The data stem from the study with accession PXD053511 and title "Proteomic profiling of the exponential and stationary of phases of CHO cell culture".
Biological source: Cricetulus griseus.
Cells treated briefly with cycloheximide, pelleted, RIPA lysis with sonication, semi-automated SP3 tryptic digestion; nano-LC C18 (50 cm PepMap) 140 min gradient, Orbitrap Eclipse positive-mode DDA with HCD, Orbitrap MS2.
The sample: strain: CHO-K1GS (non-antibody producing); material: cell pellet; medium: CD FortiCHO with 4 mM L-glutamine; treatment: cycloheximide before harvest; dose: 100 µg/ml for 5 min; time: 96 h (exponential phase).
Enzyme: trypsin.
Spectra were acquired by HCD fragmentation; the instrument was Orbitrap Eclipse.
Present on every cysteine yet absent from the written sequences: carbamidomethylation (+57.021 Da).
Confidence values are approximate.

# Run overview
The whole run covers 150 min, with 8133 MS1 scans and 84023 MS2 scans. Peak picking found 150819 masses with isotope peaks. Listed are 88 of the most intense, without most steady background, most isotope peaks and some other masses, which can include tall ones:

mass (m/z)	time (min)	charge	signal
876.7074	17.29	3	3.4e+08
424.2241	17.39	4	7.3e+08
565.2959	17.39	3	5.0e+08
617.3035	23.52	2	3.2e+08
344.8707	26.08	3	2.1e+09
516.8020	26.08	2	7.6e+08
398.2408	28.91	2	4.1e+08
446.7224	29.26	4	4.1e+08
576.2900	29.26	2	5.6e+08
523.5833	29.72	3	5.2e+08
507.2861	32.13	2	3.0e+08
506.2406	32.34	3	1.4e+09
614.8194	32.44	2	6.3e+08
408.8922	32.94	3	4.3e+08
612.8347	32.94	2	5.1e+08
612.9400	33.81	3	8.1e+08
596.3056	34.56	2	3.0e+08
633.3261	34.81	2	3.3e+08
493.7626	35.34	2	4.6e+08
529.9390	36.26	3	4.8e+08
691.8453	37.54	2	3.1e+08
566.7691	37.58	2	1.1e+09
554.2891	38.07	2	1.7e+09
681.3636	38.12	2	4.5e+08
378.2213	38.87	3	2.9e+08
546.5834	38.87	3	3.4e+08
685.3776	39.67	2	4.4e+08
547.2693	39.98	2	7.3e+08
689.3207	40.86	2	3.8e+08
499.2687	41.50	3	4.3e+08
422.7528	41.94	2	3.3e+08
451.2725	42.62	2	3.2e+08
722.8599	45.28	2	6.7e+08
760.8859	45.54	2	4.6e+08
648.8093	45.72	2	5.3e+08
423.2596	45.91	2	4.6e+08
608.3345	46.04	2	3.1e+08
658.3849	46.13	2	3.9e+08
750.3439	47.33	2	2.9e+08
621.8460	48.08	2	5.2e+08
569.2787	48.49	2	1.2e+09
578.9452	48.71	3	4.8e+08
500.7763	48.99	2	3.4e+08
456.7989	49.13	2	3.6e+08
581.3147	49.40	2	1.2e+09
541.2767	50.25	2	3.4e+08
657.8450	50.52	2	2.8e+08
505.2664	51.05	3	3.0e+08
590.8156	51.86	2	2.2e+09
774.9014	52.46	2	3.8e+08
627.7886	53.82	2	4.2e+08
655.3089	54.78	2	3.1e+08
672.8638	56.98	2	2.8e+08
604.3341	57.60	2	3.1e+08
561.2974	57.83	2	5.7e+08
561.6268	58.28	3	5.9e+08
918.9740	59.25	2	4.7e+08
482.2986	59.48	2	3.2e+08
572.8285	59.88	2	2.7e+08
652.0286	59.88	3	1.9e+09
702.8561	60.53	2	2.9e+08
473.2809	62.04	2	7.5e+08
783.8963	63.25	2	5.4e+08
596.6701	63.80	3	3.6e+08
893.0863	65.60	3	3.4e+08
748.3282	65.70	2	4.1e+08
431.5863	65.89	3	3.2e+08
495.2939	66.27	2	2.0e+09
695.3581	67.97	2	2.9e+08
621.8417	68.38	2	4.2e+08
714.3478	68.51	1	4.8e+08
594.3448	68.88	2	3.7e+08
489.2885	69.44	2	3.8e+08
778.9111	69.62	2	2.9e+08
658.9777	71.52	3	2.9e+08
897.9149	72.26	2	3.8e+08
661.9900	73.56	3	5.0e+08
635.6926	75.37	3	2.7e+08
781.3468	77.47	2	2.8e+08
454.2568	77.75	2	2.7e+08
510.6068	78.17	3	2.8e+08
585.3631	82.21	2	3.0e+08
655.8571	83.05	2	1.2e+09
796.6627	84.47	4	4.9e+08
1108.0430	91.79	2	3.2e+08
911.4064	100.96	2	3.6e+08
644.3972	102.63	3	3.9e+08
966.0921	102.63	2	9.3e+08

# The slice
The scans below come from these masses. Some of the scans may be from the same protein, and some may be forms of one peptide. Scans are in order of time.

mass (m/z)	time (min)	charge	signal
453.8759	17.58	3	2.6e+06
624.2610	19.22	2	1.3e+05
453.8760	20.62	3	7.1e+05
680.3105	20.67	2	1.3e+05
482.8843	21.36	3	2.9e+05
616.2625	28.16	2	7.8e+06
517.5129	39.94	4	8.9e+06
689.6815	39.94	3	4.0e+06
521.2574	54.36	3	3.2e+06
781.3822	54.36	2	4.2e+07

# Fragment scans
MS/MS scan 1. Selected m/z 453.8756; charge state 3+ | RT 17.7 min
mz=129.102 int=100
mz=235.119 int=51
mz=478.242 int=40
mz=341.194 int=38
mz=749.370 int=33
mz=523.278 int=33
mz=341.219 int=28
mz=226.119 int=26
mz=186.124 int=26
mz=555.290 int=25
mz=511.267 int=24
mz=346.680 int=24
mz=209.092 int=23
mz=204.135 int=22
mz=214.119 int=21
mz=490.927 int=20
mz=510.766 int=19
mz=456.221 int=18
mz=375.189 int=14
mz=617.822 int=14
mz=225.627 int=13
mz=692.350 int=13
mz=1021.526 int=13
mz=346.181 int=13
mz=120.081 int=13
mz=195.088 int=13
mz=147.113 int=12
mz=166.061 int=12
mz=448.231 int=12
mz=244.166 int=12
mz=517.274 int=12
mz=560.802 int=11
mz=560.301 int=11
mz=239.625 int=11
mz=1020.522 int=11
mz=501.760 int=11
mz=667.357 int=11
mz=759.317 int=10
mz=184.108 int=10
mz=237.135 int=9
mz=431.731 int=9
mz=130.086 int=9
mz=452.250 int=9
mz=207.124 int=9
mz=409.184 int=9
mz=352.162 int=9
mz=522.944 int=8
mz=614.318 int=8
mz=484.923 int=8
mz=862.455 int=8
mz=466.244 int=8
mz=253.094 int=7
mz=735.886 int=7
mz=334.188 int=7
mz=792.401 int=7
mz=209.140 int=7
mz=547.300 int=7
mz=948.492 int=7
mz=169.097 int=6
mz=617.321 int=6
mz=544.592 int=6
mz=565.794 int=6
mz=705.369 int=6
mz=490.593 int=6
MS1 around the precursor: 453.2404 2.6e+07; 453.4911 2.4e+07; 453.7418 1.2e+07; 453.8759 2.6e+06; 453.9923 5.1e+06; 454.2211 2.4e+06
Suggested sequence: KSPSEDDMEPPK
Confidence: 90%
From: Nucleolar RNA helicase 2 (LOC100774208, A0A8C2MB35)
Ions assigned: y1-H2O = 129.102, y1-NH3 = 130.086, y1 = 147.113, y2 = 244.166, y3 = 341.219, y4-H2O = 452.250, b7 = 759.317
Probable co-eluting peptide: DKPHVNVGTIGHVDHGK/4 at m/z 453.24, with y2 = 204.135, y3 = 341.194, y4 = 456.221, b4 = 478.242, y5 = 555.290, y6 = 692.350, y7 = 749.370, y8 = 862.455, b9 = 948.492, y10 = 1020.522

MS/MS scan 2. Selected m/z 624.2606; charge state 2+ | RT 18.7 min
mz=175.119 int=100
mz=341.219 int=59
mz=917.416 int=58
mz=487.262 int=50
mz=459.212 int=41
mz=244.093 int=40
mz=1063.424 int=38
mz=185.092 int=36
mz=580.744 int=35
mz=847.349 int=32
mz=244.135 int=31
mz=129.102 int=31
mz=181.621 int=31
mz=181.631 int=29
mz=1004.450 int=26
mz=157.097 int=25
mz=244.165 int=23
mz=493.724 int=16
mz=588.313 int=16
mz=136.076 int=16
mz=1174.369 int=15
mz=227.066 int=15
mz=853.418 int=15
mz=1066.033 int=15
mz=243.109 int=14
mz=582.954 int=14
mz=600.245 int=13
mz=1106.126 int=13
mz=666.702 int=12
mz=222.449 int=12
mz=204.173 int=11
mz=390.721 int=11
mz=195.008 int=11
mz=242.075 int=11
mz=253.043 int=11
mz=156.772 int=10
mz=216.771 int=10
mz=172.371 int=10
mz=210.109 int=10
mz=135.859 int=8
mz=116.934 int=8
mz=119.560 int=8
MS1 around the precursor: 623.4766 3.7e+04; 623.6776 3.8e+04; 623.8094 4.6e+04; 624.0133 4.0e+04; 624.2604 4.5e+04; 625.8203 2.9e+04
Suggested sequence: SPSEDDM(+15.99)EPPK
Confidence: 99%
From: Nucleolar RNA helicase 2 (LOC100774208, A0A8C2MB35)
Ions assigned: y1-H2O = 129.102, a2 = 157.097, b2 = 185.092, y2 = 244.165, y3 = 341.219, y10²⁺ = 580.744, y7 = 847.349, y9 = 1063.424

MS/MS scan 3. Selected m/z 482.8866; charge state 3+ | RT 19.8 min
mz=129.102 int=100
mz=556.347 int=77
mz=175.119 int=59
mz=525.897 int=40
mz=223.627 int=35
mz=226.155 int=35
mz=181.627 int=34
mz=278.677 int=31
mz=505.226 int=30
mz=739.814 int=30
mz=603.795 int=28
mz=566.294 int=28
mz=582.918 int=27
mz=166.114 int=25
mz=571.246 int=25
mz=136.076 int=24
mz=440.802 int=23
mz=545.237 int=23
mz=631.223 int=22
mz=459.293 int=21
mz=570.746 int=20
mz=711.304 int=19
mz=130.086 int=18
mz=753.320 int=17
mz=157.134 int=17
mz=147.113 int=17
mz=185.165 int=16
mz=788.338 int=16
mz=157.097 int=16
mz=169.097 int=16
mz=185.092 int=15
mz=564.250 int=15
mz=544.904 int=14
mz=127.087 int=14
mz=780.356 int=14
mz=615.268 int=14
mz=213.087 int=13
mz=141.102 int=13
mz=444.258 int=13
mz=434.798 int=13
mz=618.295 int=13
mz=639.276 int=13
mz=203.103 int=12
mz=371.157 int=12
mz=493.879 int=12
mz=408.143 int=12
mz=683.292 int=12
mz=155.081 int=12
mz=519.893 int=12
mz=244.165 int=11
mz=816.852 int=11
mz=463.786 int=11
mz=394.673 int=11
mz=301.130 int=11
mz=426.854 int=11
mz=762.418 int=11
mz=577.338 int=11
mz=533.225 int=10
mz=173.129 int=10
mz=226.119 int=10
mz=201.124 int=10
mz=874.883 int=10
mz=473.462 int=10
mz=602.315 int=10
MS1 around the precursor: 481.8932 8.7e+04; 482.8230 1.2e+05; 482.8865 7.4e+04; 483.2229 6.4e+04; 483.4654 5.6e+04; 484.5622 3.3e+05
Suggested sequence: SPSEDDMEPPKSK
Confidence: 99%
From: Nucleolar RNA helicase 2 (LOC100774208, A0A8C2MB35)
Ions assigned: y1-H2O = 129.102, y1-NH3 = 130.086, y1 = 147.113, a2 = 157.097, b2 = 185.092, y5²⁺ = 278.677, y4 = 459.293, y5 = 556.347, b6 = 631.223

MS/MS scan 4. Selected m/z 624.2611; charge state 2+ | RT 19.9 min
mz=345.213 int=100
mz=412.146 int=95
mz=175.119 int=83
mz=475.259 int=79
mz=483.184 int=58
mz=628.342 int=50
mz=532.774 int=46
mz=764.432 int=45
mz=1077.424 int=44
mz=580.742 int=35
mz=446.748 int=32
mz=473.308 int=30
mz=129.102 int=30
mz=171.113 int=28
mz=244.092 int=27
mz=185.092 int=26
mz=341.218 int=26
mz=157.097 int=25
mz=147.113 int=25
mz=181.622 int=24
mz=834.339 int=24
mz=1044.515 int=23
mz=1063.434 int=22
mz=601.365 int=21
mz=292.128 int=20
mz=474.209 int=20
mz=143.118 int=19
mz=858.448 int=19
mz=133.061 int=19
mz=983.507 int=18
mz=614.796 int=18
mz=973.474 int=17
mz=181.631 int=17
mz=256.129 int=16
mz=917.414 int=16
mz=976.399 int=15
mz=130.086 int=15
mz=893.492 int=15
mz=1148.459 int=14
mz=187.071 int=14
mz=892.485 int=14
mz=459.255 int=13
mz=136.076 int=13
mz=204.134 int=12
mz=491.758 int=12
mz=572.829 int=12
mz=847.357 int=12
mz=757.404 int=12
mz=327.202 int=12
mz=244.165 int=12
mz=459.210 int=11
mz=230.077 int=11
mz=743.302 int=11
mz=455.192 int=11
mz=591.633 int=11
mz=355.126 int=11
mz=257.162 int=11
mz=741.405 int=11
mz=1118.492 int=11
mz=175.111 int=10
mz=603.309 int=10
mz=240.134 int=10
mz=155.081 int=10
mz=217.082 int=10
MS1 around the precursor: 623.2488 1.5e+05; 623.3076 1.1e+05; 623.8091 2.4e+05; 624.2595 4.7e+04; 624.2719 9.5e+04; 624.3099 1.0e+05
The same precursor as scan 2. The peaks in common include that scan's b2, y2, y3, y7, y9 and y10²⁺.
Suggested sequence: SPSEDDM(+15.99)EPPK
Confidence: 90%
From: Nucleolar RNA helicase 2 (LOC100774208, A0A8C2MB35)
Ions assigned: y1-H2O = 129.102, y1-NH3 = 130.086, y1 = 147.113, a2 = 157.097, b2 = 185.092, y2 = 244.165, y3 = 341.218, y10²⁺ = 580.742, y7 = 847.357, y8 = 976.399, y9 = 1063.434

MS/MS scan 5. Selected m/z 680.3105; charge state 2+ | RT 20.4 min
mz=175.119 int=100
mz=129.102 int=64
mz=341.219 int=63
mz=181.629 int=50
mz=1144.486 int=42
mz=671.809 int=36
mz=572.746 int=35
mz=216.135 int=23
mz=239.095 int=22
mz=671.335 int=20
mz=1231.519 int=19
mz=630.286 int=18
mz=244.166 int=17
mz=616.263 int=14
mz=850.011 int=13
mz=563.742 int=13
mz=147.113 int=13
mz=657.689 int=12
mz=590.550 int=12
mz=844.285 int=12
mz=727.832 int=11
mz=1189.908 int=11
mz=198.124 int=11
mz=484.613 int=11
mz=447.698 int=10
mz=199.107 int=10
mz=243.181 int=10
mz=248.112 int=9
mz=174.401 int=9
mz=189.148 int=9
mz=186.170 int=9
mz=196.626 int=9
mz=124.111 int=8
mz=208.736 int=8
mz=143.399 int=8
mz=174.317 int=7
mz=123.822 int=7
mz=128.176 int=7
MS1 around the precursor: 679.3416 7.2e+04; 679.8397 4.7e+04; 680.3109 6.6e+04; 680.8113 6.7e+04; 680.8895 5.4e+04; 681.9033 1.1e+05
The same neutral mass as scan 1, at another charge, but 3 min later. Recurring here: that scan's y1, y2 and y3.
Suggested sequence: KSPSEDDMEPPK
Confidence: 90%
From: Nucleolar RNA helicase 2 (LOC100774208, A0A8C2MB35)
Ions assigned: y1-H2O = 129.102, y1 = 147.113, b2-H2O = 198.124, b2-NH3 = 199.107, b2 = 216.135, y2 = 244.166, y3 = 341.219, y10-H2O²⁺ = 563.742, y10²⁺ = 572.746, y11²⁺ = 616.263, y10 = 1144.486, y11 = 1231.519

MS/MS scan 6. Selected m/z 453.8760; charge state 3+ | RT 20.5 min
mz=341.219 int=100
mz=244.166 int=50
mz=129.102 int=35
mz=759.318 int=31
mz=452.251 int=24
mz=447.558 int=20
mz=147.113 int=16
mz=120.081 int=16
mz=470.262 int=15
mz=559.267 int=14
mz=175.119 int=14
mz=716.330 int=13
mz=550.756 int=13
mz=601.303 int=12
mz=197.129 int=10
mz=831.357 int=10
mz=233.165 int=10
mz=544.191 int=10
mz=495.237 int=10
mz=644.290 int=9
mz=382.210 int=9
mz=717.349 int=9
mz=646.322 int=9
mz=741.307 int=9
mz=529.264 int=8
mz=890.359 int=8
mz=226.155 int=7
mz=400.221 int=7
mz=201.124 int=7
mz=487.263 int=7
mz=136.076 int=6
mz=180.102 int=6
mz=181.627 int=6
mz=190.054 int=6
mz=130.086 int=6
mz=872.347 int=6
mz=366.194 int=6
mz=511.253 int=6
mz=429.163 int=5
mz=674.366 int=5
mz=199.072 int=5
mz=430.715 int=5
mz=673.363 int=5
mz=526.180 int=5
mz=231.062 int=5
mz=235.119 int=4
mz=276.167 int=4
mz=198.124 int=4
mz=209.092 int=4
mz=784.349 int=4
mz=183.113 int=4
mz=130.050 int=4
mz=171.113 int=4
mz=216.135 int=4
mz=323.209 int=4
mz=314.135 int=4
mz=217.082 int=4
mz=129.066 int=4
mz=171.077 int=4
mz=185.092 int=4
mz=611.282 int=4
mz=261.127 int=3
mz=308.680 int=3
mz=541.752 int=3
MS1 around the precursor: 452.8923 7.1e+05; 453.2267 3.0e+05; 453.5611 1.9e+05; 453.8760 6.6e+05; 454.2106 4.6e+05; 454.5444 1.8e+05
Same neutral mass as scan 5, in a different charge state and at about the same time. The peaks in common include scan 5's b2, y1, y2 and y3.
Suggested sequence: KSPSEDDMEPPK
Confidence: 99%
From: Nucleolar RNA helicase 2 (LOC100774208, A0A8C2MB35)
Ions assigned: y1-H2O = 129.102, y1-NH3 = 130.086, y1 = 147.113, y3²⁺ = 171.113, int(SP) = 185.092, b2-H2O = 198.124, int(SE-H2O) = 199.072, b2 = 216.135, int(SE) = 217.082, y2-H2O = 226.155, int(DD) = 231.062, y2 = 244.166, b6-NH3²⁺ = 314.135, y3-H2O = 323.209, y3 = 341.219, b4-H2O = 382.210, b4 = 400.221, int(PSED) = 429.163, y4-H2O = 452.251, y4 = 470.262, b5-H2O = 511.253, b5 = 529.264, int(PSEDD) = 544.191, y5 = 601.303, b6 = 644.290, y6 = 716.330, b7-H2O = 741.307, b7 = 759.318, y7 = 831.357, b8-H2O = 872.347, b8 = 890.359

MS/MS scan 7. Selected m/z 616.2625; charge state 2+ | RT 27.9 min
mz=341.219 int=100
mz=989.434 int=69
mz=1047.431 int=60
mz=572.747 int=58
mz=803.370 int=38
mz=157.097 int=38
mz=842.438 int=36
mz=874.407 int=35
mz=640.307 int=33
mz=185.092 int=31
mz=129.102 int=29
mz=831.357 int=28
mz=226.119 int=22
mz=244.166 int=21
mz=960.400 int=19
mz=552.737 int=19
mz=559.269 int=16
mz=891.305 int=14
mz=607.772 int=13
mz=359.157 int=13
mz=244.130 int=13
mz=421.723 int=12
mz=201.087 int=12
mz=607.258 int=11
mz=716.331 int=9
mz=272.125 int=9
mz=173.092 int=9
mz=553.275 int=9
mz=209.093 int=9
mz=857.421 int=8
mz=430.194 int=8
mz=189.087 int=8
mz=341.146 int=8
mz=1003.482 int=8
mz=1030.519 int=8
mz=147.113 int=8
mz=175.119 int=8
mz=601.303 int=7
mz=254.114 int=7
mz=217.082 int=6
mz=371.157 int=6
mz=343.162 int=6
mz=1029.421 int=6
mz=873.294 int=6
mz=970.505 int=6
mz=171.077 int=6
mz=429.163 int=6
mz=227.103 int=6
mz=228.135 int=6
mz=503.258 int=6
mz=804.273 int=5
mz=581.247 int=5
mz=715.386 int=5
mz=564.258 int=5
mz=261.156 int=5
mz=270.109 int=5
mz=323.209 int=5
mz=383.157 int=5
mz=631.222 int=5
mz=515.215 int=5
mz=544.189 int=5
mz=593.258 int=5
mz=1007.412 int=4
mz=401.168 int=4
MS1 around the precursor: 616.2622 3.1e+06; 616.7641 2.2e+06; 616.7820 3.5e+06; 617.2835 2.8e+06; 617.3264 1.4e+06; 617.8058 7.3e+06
Against scan 2, the neutral mass is about 16.00 Da lighter. Shared peaks include scan 2's b2, y2 and y3. Shifted by that mass, divided by the ion's charge: that scan's y7 to 831.357, y9 to 1047.431, y10²⁺ to 572.747.
Suggested sequence: SPSEDDMEPPK
Confidence: 99%
From: Nucleolar RNA helicase 2 (LOC100774208, A0A8C2MB35)
Ions assigned: y1-H2O = 129.102, y1 = 147.113, a2 = 157.097, b2 = 185.092, int(SE-CO) = 189.087, int(EP-H2O) = 209.093, int(SE) = 217.082, int(EP) = 227.103, a3 = 244.130, y2 = 244.166, b3-H2O = 254.114, b3 = 272.125, y3-H2O = 323.209, y3 = 341.219, b4-H2O = 383.157, b4 = 401.168, int(PSED) = 429.163, y9-H2O²⁺ = 515.215, int(PSEDD) = 544.189, y10²⁺ = 572.747, y5 = 601.303, precursor-H2O²⁺ = 607.258, b6 = 631.222, y6 = 716.331, y7 = 831.357, b8-H2O = 873.294, b8 = 891.305, y8 = 960.400, y9-H2O = 1029.421, y9 = 1047.431

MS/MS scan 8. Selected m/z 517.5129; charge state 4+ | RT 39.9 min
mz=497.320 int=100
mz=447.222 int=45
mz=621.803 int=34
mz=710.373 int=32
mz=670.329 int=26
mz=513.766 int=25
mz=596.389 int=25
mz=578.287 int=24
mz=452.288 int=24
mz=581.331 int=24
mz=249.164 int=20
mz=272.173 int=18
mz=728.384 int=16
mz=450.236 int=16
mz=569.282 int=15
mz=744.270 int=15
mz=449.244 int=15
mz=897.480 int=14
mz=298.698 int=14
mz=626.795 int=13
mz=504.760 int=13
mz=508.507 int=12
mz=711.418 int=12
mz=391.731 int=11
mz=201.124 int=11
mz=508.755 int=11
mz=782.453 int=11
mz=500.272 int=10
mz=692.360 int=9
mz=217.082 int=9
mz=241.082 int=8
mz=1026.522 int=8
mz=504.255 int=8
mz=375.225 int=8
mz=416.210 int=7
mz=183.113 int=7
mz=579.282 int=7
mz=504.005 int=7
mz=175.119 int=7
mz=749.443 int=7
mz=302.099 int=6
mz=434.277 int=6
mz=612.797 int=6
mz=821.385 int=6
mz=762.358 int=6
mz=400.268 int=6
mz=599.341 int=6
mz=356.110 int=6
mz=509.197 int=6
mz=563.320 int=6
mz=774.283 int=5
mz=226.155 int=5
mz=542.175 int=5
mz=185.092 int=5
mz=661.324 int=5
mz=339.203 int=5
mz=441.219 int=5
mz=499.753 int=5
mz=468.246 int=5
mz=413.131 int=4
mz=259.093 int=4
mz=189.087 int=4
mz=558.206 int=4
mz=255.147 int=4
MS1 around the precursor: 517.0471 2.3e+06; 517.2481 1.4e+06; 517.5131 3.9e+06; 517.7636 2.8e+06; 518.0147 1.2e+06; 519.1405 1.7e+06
Suggested sequence: EVKIEEPSEEDADVPKPR
Confidence: 99%
From: Nucleolar RNA helicase 2 (LOC100774208, A0A8C2MB35)
Ions assigned: y1 = 175.119, int(PS) = 185.092, int(SE-CO) = 189.087, a2 = 201.124, int(SE) = 217.082, int(PK) = 226.155, int(EE-H2O) = 241.082, y4²⁺ = 249.164, y2-NH3 = 255.147, int(EE) = 259.093, y2 = 272.173, y5²⁺ = 298.698, int(DAD) = 302.099, b3-H2O = 339.203, y7²⁺ = 391.731, y3 = 400.268, y12³⁺ = 447.222, y8²⁺ = 449.244, b4-H2O = 452.288, y4 = 497.320, int(KIEE) = 500.272, y9-H2O²⁺ = 504.760, y9²⁺ = 513.766, int(PSEED) = 558.206, y10-H2O²⁺ = 569.282, y10²⁺ = 578.287, b5-H2O = 581.331, y5 = 596.389, b5 = 599.341, y11-H2O²⁺ = 612.797, y11²⁺ = 621.803, y12-H2O²⁺ = 661.324, y12²⁺ = 670.329, b6-H2O = 710.373, y6 = 711.418, b6 = 728.384, y7 = 782.453, y8 = 897.480, y9 = 1026.522

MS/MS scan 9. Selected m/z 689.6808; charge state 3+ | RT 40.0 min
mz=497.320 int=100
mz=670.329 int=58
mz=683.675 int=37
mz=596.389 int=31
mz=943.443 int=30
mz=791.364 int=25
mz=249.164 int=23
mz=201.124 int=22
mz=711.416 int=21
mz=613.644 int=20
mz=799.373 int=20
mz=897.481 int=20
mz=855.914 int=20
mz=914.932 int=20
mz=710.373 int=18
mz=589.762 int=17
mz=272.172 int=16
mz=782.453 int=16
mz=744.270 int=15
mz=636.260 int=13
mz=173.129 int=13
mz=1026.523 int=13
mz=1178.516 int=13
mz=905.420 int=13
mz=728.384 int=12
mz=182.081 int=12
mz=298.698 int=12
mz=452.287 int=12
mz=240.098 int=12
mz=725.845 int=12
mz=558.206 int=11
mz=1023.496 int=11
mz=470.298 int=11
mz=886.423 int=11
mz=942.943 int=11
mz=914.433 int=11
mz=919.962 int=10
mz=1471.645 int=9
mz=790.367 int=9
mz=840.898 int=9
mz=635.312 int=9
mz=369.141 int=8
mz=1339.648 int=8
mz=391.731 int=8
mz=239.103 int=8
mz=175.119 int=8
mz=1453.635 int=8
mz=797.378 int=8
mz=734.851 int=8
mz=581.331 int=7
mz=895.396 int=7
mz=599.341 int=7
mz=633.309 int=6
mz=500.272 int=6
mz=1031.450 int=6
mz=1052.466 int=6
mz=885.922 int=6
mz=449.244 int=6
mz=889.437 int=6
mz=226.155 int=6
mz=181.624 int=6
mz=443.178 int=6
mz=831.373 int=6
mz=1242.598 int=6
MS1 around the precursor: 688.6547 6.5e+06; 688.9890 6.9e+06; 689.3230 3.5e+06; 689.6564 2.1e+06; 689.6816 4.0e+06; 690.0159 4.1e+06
The same neutral mass as scan 8, in a different charge state and at about the same time. Shared peaks include that scan's y5²⁺, y6, y7, y7²⁺, y8, y8²⁺, y9 and y12²⁺.
Suggested sequence: EVKIEEPSEEDADVPKPR
Confidence: 99%
From: Nucleolar RNA helicase 2 (LOC100774208, A0A8C2MB35)
Ions assigned: y1 = 175.119, a2 = 201.124, int(PK) = 226.155, y4²⁺ = 249.164, y2 = 272.172, y5²⁺ = 298.698, y7²⁺ = 391.731, int(EEPS) = 443.178, y8²⁺ = 449.244, b4-H2O = 452.287, b4 = 470.298, y4 = 497.320, int(KIEE) = 500.272, int(PSEED) = 558.206, b5-H2O = 581.331, y5 = 596.389, b5 = 599.341, y16³⁺ = 613.644, y12²⁺ = 670.329, precursor-H2O³⁺ = 683.675, b6-H2O = 710.373, y6 = 711.416, y13-H2O²⁺ = 725.845, b6 = 728.384, y13²⁺ = 734.851, y7 = 782.453, y14-H2O²⁺ = 790.367, y14²⁺ = 799.373, y15²⁺ = 855.914, b16-H2O²⁺ = 889.437, y8 = 897.481, y16²⁺ = 919.962, b9-H2O = 1023.496, y9 = 1026.523, y11 = 1242.598, y12 = 1339.648, b13-H2O = 1453.635, b13 = 1471.645

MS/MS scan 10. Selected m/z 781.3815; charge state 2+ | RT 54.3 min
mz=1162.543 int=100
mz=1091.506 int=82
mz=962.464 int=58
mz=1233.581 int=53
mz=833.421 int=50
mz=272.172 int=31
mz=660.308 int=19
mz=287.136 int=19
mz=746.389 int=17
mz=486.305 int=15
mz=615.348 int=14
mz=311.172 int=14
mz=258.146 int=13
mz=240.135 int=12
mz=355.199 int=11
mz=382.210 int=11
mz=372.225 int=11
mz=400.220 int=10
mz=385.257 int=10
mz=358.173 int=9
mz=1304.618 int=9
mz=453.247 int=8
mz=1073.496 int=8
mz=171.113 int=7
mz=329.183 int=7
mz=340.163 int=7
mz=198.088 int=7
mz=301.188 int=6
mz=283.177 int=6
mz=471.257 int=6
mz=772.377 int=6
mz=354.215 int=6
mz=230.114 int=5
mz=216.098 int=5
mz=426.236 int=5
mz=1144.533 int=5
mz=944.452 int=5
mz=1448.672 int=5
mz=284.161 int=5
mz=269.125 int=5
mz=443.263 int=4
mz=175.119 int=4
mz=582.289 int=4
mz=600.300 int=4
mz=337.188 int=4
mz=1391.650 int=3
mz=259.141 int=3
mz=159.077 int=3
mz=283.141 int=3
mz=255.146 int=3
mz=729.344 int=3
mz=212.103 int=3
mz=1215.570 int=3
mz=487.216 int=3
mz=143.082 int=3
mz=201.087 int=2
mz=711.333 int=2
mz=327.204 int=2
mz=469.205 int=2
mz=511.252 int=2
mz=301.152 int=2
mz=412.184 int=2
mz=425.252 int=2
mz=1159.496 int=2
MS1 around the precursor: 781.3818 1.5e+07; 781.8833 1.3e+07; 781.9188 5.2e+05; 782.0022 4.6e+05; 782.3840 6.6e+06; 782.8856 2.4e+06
Suggested sequence: LGSAAAEESMETLPR
Confidence: 99%
From: Nucleolar RNA helicase 2 (LOC100774208, A0A8C2MB35)
Ions assigned: int(AA) = 143.082, int(SA) = 159.077, b2 = 171.113, y1 = 175.119, int(GSA-H2O) = 198.088, int(AE) = 201.087, int(SAA-H2O) = 212.103, int(GSA) = 216.098, int(SAA) = 230.114, b3-H2O = 240.135, y2-NH3 = 255.146, b3 = 258.146, y2 = 272.172, int(GSAA) = 287.136, int(SAAA) = 301.152, a4 = 301.188, b4-H2O = 311.172, b4 = 329.183, a5 = 372.225, b5-H2O = 382.210, y3 = 385.257, b5 = 400.220, a6 = 443.263, b6-H2O = 453.247, b6 = 471.257, y4 = 486.305, b7-H2O = 582.289, b7 = 600.300, y5 = 615.348, b8-H2O = 711.333, b8 = 729.344, y6 = 746.389, precursor-H2O²⁺ = 772.377, y7 = 833.421, y8-H2O = 944.452, y8 = 962.464, y9-H2O = 1073.496, y9 = 1091.506, y10-H2O = 1144.533, b12-H2O = 1159.496, y10 = 1162.543, y11-H2O = 1215.570, y11 = 1233.581, y12 = 1304.618, y13 = 1391.650, y14 = 1448.672

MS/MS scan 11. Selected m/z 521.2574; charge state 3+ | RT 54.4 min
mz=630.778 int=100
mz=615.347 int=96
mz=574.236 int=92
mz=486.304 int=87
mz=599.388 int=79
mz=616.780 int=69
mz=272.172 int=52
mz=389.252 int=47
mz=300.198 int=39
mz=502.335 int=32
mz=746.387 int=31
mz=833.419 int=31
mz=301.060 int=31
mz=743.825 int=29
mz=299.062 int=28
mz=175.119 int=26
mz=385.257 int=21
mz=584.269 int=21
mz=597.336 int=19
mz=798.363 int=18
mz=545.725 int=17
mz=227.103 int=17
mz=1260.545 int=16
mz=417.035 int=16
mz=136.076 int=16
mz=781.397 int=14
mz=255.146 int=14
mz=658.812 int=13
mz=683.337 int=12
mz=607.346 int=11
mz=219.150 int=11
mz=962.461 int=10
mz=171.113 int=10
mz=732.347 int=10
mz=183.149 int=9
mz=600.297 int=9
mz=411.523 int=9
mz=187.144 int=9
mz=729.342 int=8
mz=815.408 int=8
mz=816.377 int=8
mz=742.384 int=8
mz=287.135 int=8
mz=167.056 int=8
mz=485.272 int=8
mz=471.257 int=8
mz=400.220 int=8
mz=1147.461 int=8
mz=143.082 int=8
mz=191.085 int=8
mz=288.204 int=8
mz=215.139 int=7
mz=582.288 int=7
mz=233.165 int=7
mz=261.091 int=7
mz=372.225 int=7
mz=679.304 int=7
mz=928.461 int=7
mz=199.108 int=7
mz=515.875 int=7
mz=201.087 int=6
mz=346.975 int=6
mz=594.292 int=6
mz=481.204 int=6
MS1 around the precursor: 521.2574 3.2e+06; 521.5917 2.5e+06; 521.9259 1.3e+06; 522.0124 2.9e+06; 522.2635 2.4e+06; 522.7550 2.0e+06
The same neutral mass as scan 10, in a different charge state and at about the same time. Shared peaks include that scan's y1, y2, y3, y4, y5, y6, y7 and y8.
Suggested sequence: LGSAAAEESMETLPR
Confidence: 99%
From: Nucleolar RNA helicase 2 (LOC100774208, A0A8C2MB35)
Ions assigned: b2 = 171.113, y1 = 175.119, y2-NH3 = 255.146, y2 = 272.172, int(GSAA) = 287.135, a5 = 372.225, y3 = 385.257, b5 = 400.220, b6 = 471.257, y4 = 486.304, b7-H2O = 582.288, y5-H2O = 597.336, b7 = 600.297, y5 = 615.347, b8 = 729.342, y6 = 746.387, b9-H2O = 798.363, y7-H2O = 815.408, b9 = 816.377, y7 = 833.419, y8 = 962.461

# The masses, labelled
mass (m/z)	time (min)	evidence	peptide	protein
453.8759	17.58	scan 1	KSPSEDDMEPPK	Nucleolar RNA helicase 2 (A0A8C2MB35)
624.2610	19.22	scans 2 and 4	SPSEDDM(+15.99)EPPK	Nucleolar RNA helicase 2 (A0A8C2MB35)
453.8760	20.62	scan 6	KSPSEDDMEPPK	Nucleolar RNA helicase 2 (A0A8C2MB35)
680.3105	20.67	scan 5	KSPSEDDMEPPK	Nucleolar RNA helicase 2 (A0A8C2MB35)
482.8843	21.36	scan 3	SPSEDDMEPPKSK	Nucleolar RNA helicase 2 (A0A8C2MB35)
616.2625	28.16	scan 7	SPSEDDMEPPK	Nucleolar RNA helicase 2 (A0A8C2MB35)
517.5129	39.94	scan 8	EVKIEEPSEEDADVPKPR	Nucleolar RNA helicase 2 (A0A8C2MB35)
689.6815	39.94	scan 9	EVKIEEPSEEDADVPKPR	Nucleolar RNA helicase 2 (A0A8C2MB35)
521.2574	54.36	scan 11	LGSAAAEESMETLPR	Nucleolar RNA helicase 2 (A0A8C2MB35)
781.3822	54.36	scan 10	LGSAAAEESMETLPR	Nucleolar RNA helicase 2 (A0A8C2MB35)

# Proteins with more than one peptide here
- Scans 1, 2, 3, 4, 5, 6, 7, 8, 9, 10 and 11: 5 peptides of Nucleolar RNA helicase 2 (LOC100774208, A0A8C2MB35). These scans cover residues 11-25, 58-71 and 109-126 of its 772 residues.